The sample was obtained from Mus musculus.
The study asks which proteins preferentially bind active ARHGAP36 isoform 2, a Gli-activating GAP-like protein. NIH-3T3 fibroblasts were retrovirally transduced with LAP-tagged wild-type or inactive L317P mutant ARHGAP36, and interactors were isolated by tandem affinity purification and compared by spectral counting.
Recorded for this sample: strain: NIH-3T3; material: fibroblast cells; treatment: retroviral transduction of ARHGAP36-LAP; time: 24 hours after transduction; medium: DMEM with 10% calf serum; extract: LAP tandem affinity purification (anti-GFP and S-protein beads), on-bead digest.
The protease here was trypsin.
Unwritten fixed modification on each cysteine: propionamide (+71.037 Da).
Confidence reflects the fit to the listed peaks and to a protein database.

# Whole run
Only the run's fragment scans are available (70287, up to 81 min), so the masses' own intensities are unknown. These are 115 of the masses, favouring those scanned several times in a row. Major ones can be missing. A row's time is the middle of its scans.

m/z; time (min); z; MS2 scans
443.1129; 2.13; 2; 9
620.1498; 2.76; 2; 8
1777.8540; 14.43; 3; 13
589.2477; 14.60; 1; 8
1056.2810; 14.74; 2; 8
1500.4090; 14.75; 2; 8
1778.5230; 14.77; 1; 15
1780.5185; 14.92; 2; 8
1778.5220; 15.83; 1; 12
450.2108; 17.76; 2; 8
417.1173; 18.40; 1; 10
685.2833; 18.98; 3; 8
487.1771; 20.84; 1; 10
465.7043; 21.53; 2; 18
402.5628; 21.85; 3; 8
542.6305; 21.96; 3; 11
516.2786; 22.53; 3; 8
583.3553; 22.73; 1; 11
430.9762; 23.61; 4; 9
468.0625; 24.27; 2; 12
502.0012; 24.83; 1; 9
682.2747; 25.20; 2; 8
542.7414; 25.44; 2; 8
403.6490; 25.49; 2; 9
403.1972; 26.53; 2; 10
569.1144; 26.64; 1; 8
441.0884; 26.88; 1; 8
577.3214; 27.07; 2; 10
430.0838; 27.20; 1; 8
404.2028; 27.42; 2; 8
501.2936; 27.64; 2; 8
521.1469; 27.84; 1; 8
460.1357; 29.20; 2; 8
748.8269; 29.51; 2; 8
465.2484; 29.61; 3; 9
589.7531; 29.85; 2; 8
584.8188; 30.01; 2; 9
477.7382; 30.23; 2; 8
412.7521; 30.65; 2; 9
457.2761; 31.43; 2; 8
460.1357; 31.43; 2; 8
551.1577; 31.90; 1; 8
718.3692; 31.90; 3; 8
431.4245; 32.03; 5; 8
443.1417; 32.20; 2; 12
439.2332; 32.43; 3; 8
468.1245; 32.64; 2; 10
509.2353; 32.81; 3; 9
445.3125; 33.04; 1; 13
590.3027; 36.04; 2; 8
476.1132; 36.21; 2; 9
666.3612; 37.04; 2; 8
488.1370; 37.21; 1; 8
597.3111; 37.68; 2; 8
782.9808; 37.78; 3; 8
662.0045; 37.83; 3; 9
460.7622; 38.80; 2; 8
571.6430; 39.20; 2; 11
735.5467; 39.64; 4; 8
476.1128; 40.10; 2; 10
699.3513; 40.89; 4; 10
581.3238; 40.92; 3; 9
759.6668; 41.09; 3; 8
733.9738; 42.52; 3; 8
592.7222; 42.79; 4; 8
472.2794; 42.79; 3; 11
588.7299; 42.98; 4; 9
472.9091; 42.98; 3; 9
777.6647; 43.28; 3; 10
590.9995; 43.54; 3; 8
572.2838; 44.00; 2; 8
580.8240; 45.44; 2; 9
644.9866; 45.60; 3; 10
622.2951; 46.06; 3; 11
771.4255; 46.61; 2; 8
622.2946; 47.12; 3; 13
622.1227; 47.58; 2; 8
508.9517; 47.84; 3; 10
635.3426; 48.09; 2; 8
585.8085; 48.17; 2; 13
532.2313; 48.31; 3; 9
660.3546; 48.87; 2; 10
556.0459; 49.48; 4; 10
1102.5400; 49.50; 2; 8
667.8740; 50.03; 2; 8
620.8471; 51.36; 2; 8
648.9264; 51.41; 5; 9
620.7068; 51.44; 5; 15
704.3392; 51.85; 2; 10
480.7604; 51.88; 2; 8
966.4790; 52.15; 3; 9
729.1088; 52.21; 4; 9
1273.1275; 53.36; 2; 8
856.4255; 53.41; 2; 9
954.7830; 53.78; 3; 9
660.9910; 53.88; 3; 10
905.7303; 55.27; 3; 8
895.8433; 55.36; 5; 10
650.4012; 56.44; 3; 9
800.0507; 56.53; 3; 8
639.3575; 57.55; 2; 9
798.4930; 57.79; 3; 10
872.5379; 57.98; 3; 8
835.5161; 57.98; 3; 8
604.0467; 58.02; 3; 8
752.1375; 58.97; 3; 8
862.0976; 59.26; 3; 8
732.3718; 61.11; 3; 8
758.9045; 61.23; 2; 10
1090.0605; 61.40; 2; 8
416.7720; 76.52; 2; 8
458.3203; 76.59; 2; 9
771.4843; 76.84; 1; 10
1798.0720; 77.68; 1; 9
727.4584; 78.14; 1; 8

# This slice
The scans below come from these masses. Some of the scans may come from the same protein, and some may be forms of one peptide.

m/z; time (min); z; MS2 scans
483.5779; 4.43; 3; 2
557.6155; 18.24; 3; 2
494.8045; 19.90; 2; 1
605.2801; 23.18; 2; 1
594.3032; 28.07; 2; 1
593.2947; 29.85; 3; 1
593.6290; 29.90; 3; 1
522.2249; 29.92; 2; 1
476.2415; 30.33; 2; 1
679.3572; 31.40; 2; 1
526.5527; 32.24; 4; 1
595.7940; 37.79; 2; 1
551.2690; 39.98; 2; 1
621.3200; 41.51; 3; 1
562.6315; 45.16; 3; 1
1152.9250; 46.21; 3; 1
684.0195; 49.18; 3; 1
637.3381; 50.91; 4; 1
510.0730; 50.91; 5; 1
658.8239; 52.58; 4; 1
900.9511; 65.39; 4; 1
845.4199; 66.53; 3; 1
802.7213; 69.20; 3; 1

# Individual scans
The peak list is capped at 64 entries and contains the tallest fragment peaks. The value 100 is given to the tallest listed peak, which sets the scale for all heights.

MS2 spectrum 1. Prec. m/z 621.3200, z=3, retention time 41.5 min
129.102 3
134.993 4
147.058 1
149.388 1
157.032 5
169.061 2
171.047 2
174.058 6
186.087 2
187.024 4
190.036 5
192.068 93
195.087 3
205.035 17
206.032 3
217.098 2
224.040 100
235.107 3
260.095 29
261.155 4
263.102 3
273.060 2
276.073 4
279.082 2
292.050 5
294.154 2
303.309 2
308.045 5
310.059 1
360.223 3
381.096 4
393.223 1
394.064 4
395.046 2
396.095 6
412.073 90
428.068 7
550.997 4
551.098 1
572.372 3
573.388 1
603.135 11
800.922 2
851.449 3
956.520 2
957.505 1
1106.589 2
Sequences that fit:
#1 FDAERPVDCSVIVVNK (probable, 90%)
Annotation:
  261.155 y2
  360.223 y3
  572.372 y5
  263.102 b2
  129.102 y1-H2O
  235.107 a2

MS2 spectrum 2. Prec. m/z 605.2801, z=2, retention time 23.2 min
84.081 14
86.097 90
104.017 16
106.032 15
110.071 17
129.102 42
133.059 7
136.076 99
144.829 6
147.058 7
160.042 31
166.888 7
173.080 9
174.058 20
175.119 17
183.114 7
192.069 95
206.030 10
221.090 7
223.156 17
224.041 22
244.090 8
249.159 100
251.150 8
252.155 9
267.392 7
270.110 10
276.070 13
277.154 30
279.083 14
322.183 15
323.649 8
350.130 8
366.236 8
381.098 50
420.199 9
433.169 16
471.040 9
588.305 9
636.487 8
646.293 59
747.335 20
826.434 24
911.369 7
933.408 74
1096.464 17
Sequences that fit:
#1 IYGETPEACR (secure, 99%)
Annotation:
  175.119 y1
  420.199 y3
  646.293 y5
  323.649 y5²⁺
  747.335 y6
  933.408 y8
  1096.464 y9
  277.154 b2
  249.159 a2
  221.090 internal YG
  350.130 internal YGE
  86.097 imm L/I
  136.076 imm Y

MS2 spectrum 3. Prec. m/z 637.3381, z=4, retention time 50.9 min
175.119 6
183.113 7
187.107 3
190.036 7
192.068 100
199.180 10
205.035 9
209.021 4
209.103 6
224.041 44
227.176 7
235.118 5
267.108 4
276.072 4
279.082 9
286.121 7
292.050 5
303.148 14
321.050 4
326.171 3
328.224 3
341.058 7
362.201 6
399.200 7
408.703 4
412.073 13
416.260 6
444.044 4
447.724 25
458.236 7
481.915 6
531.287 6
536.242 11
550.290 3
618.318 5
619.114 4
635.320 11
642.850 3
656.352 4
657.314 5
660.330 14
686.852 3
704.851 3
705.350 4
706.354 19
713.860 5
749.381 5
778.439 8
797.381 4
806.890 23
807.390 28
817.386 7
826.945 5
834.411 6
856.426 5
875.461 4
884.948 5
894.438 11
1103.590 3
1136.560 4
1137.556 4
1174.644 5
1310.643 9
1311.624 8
Sequences that fit:
#1 LLTAHELPLDAHVLEPHEDLQR (secure, 99%)
Annotation:
  175.119 y1
  416.260 y3
  531.287 y4
  660.330 y5
  797.381 y6
  399.200 y6²⁺
  894.438 y7
  447.724 y7²⁺
  1136.560 y9
  618.318 y10²⁺
  686.852 y11²⁺
  458.236 y11³⁺
  481.915 y12³⁺
  884.948 y15²⁺
  227.176 b2
  328.224 b3
  778.439 b7
  1103.590 b10
  1174.644 b11
  656.352 b12²⁺
  826.945 b15²⁺
  713.860 y12-NH3²⁺
  199.180 a2
  326.171 internal PLD
  1137.556 y9 iso1

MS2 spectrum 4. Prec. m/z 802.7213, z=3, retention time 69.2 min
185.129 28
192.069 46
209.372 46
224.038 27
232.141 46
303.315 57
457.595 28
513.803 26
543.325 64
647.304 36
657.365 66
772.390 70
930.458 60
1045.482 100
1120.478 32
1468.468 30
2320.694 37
Sequences that fit:
#1 LAFADEVMEEILDSADNPLTGR (probable, 90%)
Annotation:
  232.141 y2
  543.325 y5
  657.365 y6
  772.390 y7
  930.458 y9
  1045.482 y10
  185.129 b2
  647.304 b6

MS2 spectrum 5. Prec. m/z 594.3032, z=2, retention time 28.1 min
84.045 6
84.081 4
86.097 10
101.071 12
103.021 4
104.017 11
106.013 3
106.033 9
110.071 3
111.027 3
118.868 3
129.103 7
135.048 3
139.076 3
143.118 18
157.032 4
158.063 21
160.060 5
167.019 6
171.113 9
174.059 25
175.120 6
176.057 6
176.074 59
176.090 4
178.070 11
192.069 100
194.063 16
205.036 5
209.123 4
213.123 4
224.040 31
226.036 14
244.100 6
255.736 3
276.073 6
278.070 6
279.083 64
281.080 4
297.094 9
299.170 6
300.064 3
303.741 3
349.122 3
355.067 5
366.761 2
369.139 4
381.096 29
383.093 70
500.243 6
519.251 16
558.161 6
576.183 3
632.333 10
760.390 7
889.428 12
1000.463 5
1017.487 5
Sequences that fit:
#1 GLQEQLSQER (secure, 99%)
Annotation:
  175.120 y1
  519.251 y4
  632.333 y5
  760.390 y6
  889.428 y7
  1017.487 y8
  171.113 b2
  299.170 b3
  1000.463 y8-NH3
  500.243 y8-H2O²⁺
  143.118 a2
  84.045 imm E-H2O
  86.097 imm L/I
  101.071 imm Q

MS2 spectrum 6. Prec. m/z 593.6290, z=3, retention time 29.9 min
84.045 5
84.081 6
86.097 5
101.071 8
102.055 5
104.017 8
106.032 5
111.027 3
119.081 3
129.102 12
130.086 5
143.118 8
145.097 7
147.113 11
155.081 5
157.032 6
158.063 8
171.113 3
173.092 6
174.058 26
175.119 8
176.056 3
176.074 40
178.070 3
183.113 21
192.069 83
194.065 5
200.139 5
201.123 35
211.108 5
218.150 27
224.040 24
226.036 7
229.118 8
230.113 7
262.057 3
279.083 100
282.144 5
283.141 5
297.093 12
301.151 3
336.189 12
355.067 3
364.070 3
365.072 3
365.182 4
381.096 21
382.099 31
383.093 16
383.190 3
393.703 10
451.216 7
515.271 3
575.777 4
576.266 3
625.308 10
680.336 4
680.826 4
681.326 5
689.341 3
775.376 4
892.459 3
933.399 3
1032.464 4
Sequences that fit:
#1 EVATQVEEFRQQDAK via the M+1 peak (secure, 99%)
Annotation:
  147.113 y1
  218.150 y2
  892.459 y7
  575.777 y9²⁺
  625.308 y10²⁺
  689.341 y11²⁺
  775.376 y13²⁺
  229.118 b2
  129.102 y1-H2O
  130.086 y1-NH3
  200.139 y2-H2O
  680.336 y11-H2O²⁺
  680.826 y11-NH3²⁺
  211.108 b2-H2O
  282.144 b3-H2O
  383.190 b4-H2O
  102.055 a1
  201.123 a2
  84.045 imm E-H2O
  84.081 imm K-NH3
  101.071 imm Q
  681.326 y11-NH3²⁺ iso1

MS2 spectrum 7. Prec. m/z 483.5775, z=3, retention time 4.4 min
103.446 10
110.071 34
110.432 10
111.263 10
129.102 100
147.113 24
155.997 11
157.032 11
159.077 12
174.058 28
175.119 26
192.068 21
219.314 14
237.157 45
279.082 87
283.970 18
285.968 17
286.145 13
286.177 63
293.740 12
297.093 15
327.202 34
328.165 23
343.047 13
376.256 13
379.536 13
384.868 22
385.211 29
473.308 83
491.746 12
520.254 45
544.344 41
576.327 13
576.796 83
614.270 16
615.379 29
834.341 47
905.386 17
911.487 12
Sequences that fit:
#1 KTSAEDSDAAPTKK (probable, 90%)
Annotation:
  147.113 y1
  376.256 y3
  473.308 y4
  237.157 y4²⁺
  544.344 y5
  615.379 y6
  834.341 b8
  905.386 b9
  129.102 y1-H2O
  614.270 b6-H2O
  327.202 internal PTK

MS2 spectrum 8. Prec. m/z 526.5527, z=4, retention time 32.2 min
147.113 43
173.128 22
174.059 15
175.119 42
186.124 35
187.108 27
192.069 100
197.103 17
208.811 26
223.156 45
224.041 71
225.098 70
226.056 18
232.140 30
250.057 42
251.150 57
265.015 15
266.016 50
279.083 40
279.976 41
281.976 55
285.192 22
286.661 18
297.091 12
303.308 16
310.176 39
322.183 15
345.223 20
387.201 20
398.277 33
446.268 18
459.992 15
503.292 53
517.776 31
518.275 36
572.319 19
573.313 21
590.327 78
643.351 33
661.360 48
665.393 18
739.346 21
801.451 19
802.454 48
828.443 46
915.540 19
Sequences that fit:
#1 GKVIKPLQYQSTVASGTVAR (probable, 90%)
Annotation:
  175.119 y1
  345.223 y3
  446.268 y4
  503.292 y5
  590.327 y6
  661.360 y7
  186.124 b2
  285.192 b3
  398.277 b4
  572.319 y6-H2O
  286.661 y6-H2O²⁺
  643.351 y7-H2O
  322.183 y7-H2O²⁺

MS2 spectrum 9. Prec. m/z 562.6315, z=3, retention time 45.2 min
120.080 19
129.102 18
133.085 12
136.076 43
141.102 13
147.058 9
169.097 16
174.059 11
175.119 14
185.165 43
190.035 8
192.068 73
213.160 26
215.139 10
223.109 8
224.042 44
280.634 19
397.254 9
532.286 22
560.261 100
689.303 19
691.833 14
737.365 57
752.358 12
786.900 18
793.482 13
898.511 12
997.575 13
Sequences that fit:
#1 IVLRLECVEPNCR (secure, 99%)
Annotation:
  175.119 y1
  560.261 y4
  280.634 y4²⁺
  689.303 y5
  737.365 y11²⁺
  786.900 y12²⁺
  213.160 b2
  898.511 b7
  997.575 b8
  185.165 a2

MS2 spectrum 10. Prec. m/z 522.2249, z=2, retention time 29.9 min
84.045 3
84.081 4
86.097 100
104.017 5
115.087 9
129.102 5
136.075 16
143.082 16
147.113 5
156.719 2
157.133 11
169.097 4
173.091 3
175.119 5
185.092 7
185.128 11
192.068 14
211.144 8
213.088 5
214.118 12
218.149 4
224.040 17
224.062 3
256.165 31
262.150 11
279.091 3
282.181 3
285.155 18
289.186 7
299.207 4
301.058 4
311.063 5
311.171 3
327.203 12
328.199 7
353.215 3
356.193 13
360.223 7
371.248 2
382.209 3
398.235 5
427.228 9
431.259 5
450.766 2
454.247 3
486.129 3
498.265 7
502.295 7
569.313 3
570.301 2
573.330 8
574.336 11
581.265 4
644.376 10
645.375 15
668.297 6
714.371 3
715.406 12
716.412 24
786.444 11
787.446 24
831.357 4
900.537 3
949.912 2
Sequences that fit:
#1 DPYSFGDSR (probable, 90%)
Annotation:
  175.119 y1
  262.150 y2
  581.265 y5
  668.297 y6
  831.357 y7
  213.088 b2
  185.092 a2
  136.075 imm Y
Further peaks fit a co-eluting peptide: AAIAAAAAAAAAK (2+, m/z 521.31): b2 143.082, y1 147.113, y2 218.149, b3 256.165, y3 289.186, b4 327.203, y4 360.223, b5 398.235, y5 431.259, y6 502.295, y7 573.330, y9 715.406, y10 786.444

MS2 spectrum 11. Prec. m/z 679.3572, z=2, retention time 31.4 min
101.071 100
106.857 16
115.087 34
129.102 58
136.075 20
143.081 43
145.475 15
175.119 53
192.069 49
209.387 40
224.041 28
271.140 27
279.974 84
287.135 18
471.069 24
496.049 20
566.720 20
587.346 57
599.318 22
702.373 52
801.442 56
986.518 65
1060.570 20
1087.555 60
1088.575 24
Sequences that fit:
#1 AAQTGQVDGELIR (secure, 99%)
Annotation:
  175.119 y1
  587.346 y5
  702.373 y6
  801.442 y7
  986.518 y9
  1087.555 y10
  143.081 b2
  271.140 b3
  599.318 y11-H2O²⁺
  115.087 a2
  287.135 internal QTG
  101.071 imm Q

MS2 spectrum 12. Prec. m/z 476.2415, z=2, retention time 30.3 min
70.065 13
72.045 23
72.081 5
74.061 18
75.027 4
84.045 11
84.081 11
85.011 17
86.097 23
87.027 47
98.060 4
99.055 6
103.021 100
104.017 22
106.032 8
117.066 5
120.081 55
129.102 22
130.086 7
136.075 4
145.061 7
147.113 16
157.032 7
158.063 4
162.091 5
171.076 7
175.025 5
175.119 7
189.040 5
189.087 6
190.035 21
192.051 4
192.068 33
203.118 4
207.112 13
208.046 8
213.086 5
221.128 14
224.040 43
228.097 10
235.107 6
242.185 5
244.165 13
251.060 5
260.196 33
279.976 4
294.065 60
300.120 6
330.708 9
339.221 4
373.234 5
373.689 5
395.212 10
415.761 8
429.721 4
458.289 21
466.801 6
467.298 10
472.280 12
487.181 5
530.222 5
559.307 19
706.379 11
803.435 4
Sequences that fit:
#1 GSTFSPDLK (secure, 99%)
Annotation:
  147.113 y1
  260.196 y2
  472.280 y4
  559.307 y5
  706.379 y6
  145.061 b2
  129.102 y1-H2O
  130.086 y1-NH3
  242.185 y2-H2O
  395.212 y7-H2O²⁺
  228.097 b3-H2O
  117.066 a2
  300.120 internal SPD
  70.065 imm P
  74.061 imm T
  84.081 imm K-NH3
  86.097 imm L/I
  120.081 imm F

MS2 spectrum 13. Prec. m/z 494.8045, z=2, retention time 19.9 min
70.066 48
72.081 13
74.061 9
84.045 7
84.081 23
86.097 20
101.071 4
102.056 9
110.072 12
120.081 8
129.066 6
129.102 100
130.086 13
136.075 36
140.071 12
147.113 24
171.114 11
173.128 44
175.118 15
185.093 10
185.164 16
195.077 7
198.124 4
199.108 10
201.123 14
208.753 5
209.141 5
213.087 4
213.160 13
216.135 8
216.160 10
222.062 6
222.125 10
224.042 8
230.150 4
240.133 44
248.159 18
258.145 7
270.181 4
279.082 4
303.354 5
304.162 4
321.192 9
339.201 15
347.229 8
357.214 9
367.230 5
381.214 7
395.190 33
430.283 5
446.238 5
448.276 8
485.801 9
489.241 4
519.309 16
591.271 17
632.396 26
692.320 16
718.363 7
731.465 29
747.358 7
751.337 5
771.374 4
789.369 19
Sequences that fit:
#1 EKVLATVTK (secure, 99%)
Annotation:
  147.113 y1
  248.159 y2
  347.229 y3
  448.276 y4
  519.309 y5
  632.396 y6
  731.465 y7
  430.283 y8²⁺
  258.145 b2
  357.214 b3
  129.102 y1-H2O
  130.086 y1-NH3
  240.133 b2-H2O
  339.201 b3-H2O
  102.056 a1
  230.150 a2
  485.801 precursor-H2O²⁺
  72.081 imm V
  74.061 imm T
  84.045 imm E-H2O
  84.081 imm K-NH3
  86.097 imm L/I

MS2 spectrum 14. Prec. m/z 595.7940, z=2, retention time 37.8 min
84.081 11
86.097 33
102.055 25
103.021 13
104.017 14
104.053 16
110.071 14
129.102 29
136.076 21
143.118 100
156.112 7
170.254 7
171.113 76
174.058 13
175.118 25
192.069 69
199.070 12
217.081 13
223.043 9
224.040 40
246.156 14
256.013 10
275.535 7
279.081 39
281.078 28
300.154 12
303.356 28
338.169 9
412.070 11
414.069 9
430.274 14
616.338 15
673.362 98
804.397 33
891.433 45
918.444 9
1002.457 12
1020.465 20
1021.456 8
Sequences that fit:
#1 GLESMGGEALAR (secure, 99%)
Annotation:
  175.118 y1
  246.156 y2
  430.274 y4
  616.338 y6
  673.362 y7
  804.397 y8
  891.433 y9
  1020.465 y10
  171.113 b2
  300.154 b3
  1002.457 y10-H2O
  143.118 a2
  199.070 internal ES-H2O
  217.081 internal ES
  86.097 imm L/I
  102.055 imm E
  104.053 imm M

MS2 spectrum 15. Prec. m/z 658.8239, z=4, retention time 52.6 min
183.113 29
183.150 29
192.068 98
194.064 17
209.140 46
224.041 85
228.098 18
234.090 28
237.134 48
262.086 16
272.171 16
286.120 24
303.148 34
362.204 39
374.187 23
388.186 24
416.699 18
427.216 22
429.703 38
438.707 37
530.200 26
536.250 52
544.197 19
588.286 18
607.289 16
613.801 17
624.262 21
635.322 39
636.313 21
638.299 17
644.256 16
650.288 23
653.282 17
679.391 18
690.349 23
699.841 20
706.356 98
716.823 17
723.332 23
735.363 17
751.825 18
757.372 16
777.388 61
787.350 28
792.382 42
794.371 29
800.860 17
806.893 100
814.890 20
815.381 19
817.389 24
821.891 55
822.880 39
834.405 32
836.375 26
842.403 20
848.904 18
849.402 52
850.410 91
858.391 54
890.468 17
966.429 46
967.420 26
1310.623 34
Sequences that fit:
#1 HVWSQHTLPITDLHCGFGGPMAR via the M+1 peak (probable, 90%)
Annotation:
  588.286 y6
  735.363 y7
  792.382 y8
  966.429 y9
  716.823 y13²⁺
  821.891 y15²⁺
  237.134 b2
  638.299 b5
  388.186 b6²⁺
  438.707 b7²⁺
  858.391 b7-H2O
  429.703 b7-H2O²⁺
  699.841 b12-NH3²⁺
  209.140 a2
  286.120 internal GPM
  427.216 internal PITD

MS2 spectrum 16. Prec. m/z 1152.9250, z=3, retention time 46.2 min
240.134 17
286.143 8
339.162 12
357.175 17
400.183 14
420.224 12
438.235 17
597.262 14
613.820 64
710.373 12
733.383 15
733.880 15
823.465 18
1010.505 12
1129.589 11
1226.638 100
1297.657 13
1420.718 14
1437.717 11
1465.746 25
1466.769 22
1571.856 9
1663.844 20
Sequences that fit:
#1 SQPSSQPLQSGQVLPSATPTPAAPPTSQQELQAK (uncertain, 60%)
Annotation:
  1129.589 y10
  1226.638 y11
  613.820 y11²⁺
  1297.657 y12
  1465.746 y14
  733.383 y14²⁺
  1663.844 y16
  1010.505 y20²⁺
  400.183 b4
  1437.717 b14
  597.262 b6-H2O
  1420.718 b14-NH3
  240.134 internal PAA
  357.175 internal PSAT
  438.235 internal PTPAA
  733.880 y14²⁺ iso1

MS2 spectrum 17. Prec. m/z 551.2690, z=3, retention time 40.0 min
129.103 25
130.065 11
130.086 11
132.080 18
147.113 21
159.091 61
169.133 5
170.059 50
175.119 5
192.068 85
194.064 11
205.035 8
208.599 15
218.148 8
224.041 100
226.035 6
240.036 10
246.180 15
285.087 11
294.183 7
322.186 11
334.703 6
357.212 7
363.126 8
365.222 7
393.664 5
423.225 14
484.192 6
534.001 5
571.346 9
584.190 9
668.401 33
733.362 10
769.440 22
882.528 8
Sequences that fit:
#1 WDDESHITPPVEVK (secure, 99%)
Annotation:
  147.113 y1
  246.180 y2
  571.346 y5
  668.401 y6
  334.703 y6²⁺
  769.440 y7
  882.528 y8
  733.362 y13²⁺
  129.103 y1-H2O
  130.086 y1-NH3
  357.212 y3-H2O
  294.183 internal PPV
  423.225 internal PPVE
  159.091 imm W

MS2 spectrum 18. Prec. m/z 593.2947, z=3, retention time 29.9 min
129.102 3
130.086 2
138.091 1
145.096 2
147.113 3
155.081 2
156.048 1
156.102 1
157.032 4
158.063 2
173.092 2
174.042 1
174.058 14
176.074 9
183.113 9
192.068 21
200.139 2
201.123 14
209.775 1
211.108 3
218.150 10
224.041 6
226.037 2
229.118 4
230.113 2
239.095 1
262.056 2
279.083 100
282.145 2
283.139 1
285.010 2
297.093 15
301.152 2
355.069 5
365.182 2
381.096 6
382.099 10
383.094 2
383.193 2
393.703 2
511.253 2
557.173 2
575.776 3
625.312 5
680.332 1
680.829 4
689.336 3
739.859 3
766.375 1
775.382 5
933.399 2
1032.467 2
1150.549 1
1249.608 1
Sequences that fit:
#1 EVATQVEEFRQQDAK (secure, 99%)
Annotation:
  147.113 y1
  218.150 y2
  511.253 y8²⁺
  1150.549 y9
  575.776 y9²⁺
  1249.608 y10
  625.312 y10²⁺
  689.336 y11²⁺
  739.859 y12²⁺
  775.382 y13²⁺
  229.118 b2
  129.102 y1-H2O
  130.086 y1-NH3
  200.139 y2-H2O
  680.332 y11-H2O²⁺
  680.829 y11-NH3²⁺
  766.375 y13-H2O²⁺
  211.108 b2-H2O
  282.145 b3-H2O
  383.193 b4-H2O
  201.123 a2
  283.139 internal ATQ-H2O
  301.152 internal ATQ

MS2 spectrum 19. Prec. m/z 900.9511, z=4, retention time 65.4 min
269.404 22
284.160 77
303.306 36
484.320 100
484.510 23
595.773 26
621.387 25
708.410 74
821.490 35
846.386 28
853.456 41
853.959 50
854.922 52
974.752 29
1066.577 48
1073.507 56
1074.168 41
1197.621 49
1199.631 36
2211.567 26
Sequences that fit:
#1 SVPVSSGGEGETSPHSLEASPLGQLMNMLSHPVIR (probable, 90%)
Annotation:
  484.320 y4
  621.387 y5
  708.410 y6
  821.490 y7
  1066.577 y9
  1197.621 y10
  853.456 y15²⁺
  1073.507 y31³⁺
  284.160 b3
  853.959 y15²⁺ iso1

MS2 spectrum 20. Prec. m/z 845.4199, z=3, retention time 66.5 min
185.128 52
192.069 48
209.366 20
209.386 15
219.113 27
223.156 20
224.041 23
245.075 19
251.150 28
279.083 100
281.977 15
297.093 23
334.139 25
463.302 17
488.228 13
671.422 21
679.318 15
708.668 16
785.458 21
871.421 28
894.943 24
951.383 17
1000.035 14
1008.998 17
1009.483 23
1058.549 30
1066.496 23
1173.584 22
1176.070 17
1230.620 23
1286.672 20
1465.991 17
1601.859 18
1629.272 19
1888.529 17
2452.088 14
Compared with scan 4, this peptide measures about 128.10 Da heavier. Recurring here: that scan's b2. Shifted by that mass: that scan's y5 to 671.422 (y6 here), y6 to 785.458 (y7 here), y9 to 1058.549 (y10 here), y10 to 1173.584 (y11 here).
Sequences that fit:
#1 LAFADEVMEEILDSADNPLTGRK (probable, 90%)
Annotation:
  671.422 y6
  785.458 y7
  1058.549 y10
  1173.584 y11
  1286.672 y12
  894.943 y16²⁺
  1008.998 y18²⁺
  1066.496 y19²⁺
  185.128 b2
  334.139 internal FAD

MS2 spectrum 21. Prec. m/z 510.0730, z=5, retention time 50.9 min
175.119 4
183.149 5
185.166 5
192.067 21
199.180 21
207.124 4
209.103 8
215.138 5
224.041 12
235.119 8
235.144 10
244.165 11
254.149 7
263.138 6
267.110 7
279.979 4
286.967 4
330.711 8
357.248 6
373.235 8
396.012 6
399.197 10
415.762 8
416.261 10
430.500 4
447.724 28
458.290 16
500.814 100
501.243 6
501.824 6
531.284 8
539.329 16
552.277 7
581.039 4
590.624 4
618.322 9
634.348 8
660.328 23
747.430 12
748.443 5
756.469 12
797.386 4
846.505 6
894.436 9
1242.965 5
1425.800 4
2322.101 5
The same neutral mass as scan 3, in a different charge state and at about the same time. The peaks in common include scan 3's y3, y4, y5, y6, y6²⁺, y7, y7²⁺ and y10²⁺.
Sequences that fit:
#1 LLTAHELPLDAHVLEPHEDLQR (probable, 90%)
Annotation:
  175.119 y1
  416.261 y3
  531.284 y4
  660.328 y5
  797.386 y6
  399.197 y6²⁺
  894.436 y7
  447.724 y7²⁺
  618.322 y10²⁺
  199.180 a2

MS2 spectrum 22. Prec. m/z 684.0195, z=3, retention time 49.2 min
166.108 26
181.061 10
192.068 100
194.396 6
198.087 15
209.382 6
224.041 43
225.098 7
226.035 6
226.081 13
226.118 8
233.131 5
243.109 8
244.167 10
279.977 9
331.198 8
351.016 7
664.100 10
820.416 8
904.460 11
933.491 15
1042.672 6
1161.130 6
Sequences that fit:
#1 QNPQNIGEHVLTCTLSPK (probable, 90%)
Annotation:
  244.167 y2
  331.198 y3
  820.416 y7
  933.491 y8
  904.460 y16²⁺
  243.109 b2
  225.098 b2-H2O
  226.081 b2-NH3

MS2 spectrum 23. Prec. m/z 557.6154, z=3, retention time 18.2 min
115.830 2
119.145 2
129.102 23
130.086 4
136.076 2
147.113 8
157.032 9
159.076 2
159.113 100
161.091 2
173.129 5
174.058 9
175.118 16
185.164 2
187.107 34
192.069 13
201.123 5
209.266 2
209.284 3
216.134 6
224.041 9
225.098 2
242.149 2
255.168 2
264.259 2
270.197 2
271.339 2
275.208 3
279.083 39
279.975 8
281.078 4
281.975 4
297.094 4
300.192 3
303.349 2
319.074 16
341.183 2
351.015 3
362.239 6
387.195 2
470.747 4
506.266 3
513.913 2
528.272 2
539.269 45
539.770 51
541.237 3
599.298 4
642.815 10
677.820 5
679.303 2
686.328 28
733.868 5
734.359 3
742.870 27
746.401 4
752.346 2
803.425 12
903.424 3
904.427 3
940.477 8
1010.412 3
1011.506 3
Sequences that fit:
#1 SVISSADAHGGPTESKK (secure, 99%)
Annotation:
  147.113 y1
  275.208 y2
  362.239 y3
  746.401 y7
  803.425 y8
  940.477 y9
  470.747 y9²⁺
  506.266 y10²⁺
  599.298 y12²⁺
  642.815 y13²⁺
  686.328 y14²⁺
  742.870 y15²⁺
  187.107 b2
  300.192 b3
  129.102 y1-H2O
  130.086 y1-NH3
  677.820 y14-NH3²⁺
  733.868 y15-H2O²⁺
  734.359 y15-NH3²⁺
  159.113 a2
  159.076 internal SA
  173.129 internal IS-CO
  201.123 internal IS
  216.134 internal SK

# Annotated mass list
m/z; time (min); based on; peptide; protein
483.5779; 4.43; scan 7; KTSAEDSDAAPTKK; Gnl2
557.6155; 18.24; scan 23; SVISSADAHGGPTESKK; Znf638
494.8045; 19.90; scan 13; EKVLATVTK; Rpl6
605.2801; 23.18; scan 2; IYGETPEACR; Fxr2
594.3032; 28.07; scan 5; GLQEQLSQER; Mtcl2
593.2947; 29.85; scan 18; EVATQVEEFRQQDAK; Polrmt
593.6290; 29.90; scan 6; EVATQVEEFRQQDAK via the M+1 peak; Polrmt
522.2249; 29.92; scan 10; DPYSFGDSR; Ncoa5
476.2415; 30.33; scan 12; GSTFSPDLK; Znf638
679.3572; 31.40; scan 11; AAQTGQVDGELIR; Mtcl2
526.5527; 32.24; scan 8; GKVIKPLQYQSTVASGTVAR; Gnl2
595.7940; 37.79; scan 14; GLESMGGEALAR; Fmnl3
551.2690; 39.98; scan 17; WDDESHITPPVEVK; Znf638
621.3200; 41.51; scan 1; FDAERPVDCSVIVVNK; Ncoa5
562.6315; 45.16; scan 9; IVLRLECVEPNCR; Rpl36a
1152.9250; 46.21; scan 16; SQPSSQPLQSGQVLPSATPTPAAPPTSQQELQAK (uncertain); Ncoa5, if the peptide is right
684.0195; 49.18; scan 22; QNPQNIGEHVLTCTLSPK; Znf638
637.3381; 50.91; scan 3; LLTAHELPLDAHVLEPHEDLQR; Cactin
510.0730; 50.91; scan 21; LLTAHELPLDAHVLEPHEDLQR; Cactin
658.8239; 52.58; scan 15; HVWSQHTLPITDLHCGFGGPMAR via the M+1 peak; Wdr18
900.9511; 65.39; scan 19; SVPVSSGGEGETSPHSLEASPLGQLMNMLSHPVIR; Huwe1
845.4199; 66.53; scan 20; LAFADEVMEEILDSADNPLTGRK; Polrmt
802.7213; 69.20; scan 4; LAFADEVMEEILDSADNPLTGR; Polrmt

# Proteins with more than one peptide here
- Scans 1 and 10: 2 peptides of Nuclear receptor coactivator 5 (Ncoa5, Q91W39). These scans cover residues 14-22 and 192-207 of its 579 residues. Scan 16 may belong here too.
- Scans 4, 6, 18 and 20: 3 peptides of DNA-directed RNA polymerase, mitochondrial (Polrmt, Q8BKF1). These scans cover residues 832-854 and 929-943 of its 1207 residues.
- Scans 5 and 11: 2 peptides of Microtubule cross-linking factor 2 (Mtcl2, E1U8D0). These scans cover residues 283-295 and 832-841 of its 1654 residues.
- Scans 7 and 8: 2 peptides of Nucleolar GTP-binding protein 2 (Gnl2, Q99LH1). These scans cover residues 54-73 and 641-654 of its 728 residues.
- Scans 12, 17, 22 and 23: 4 peptides of Zinc finger protein 638 (Znf638, Q61464). These scans cover residues 104-117, 353-369, 1062-1079 and 1095-1103 of its 1960 residues.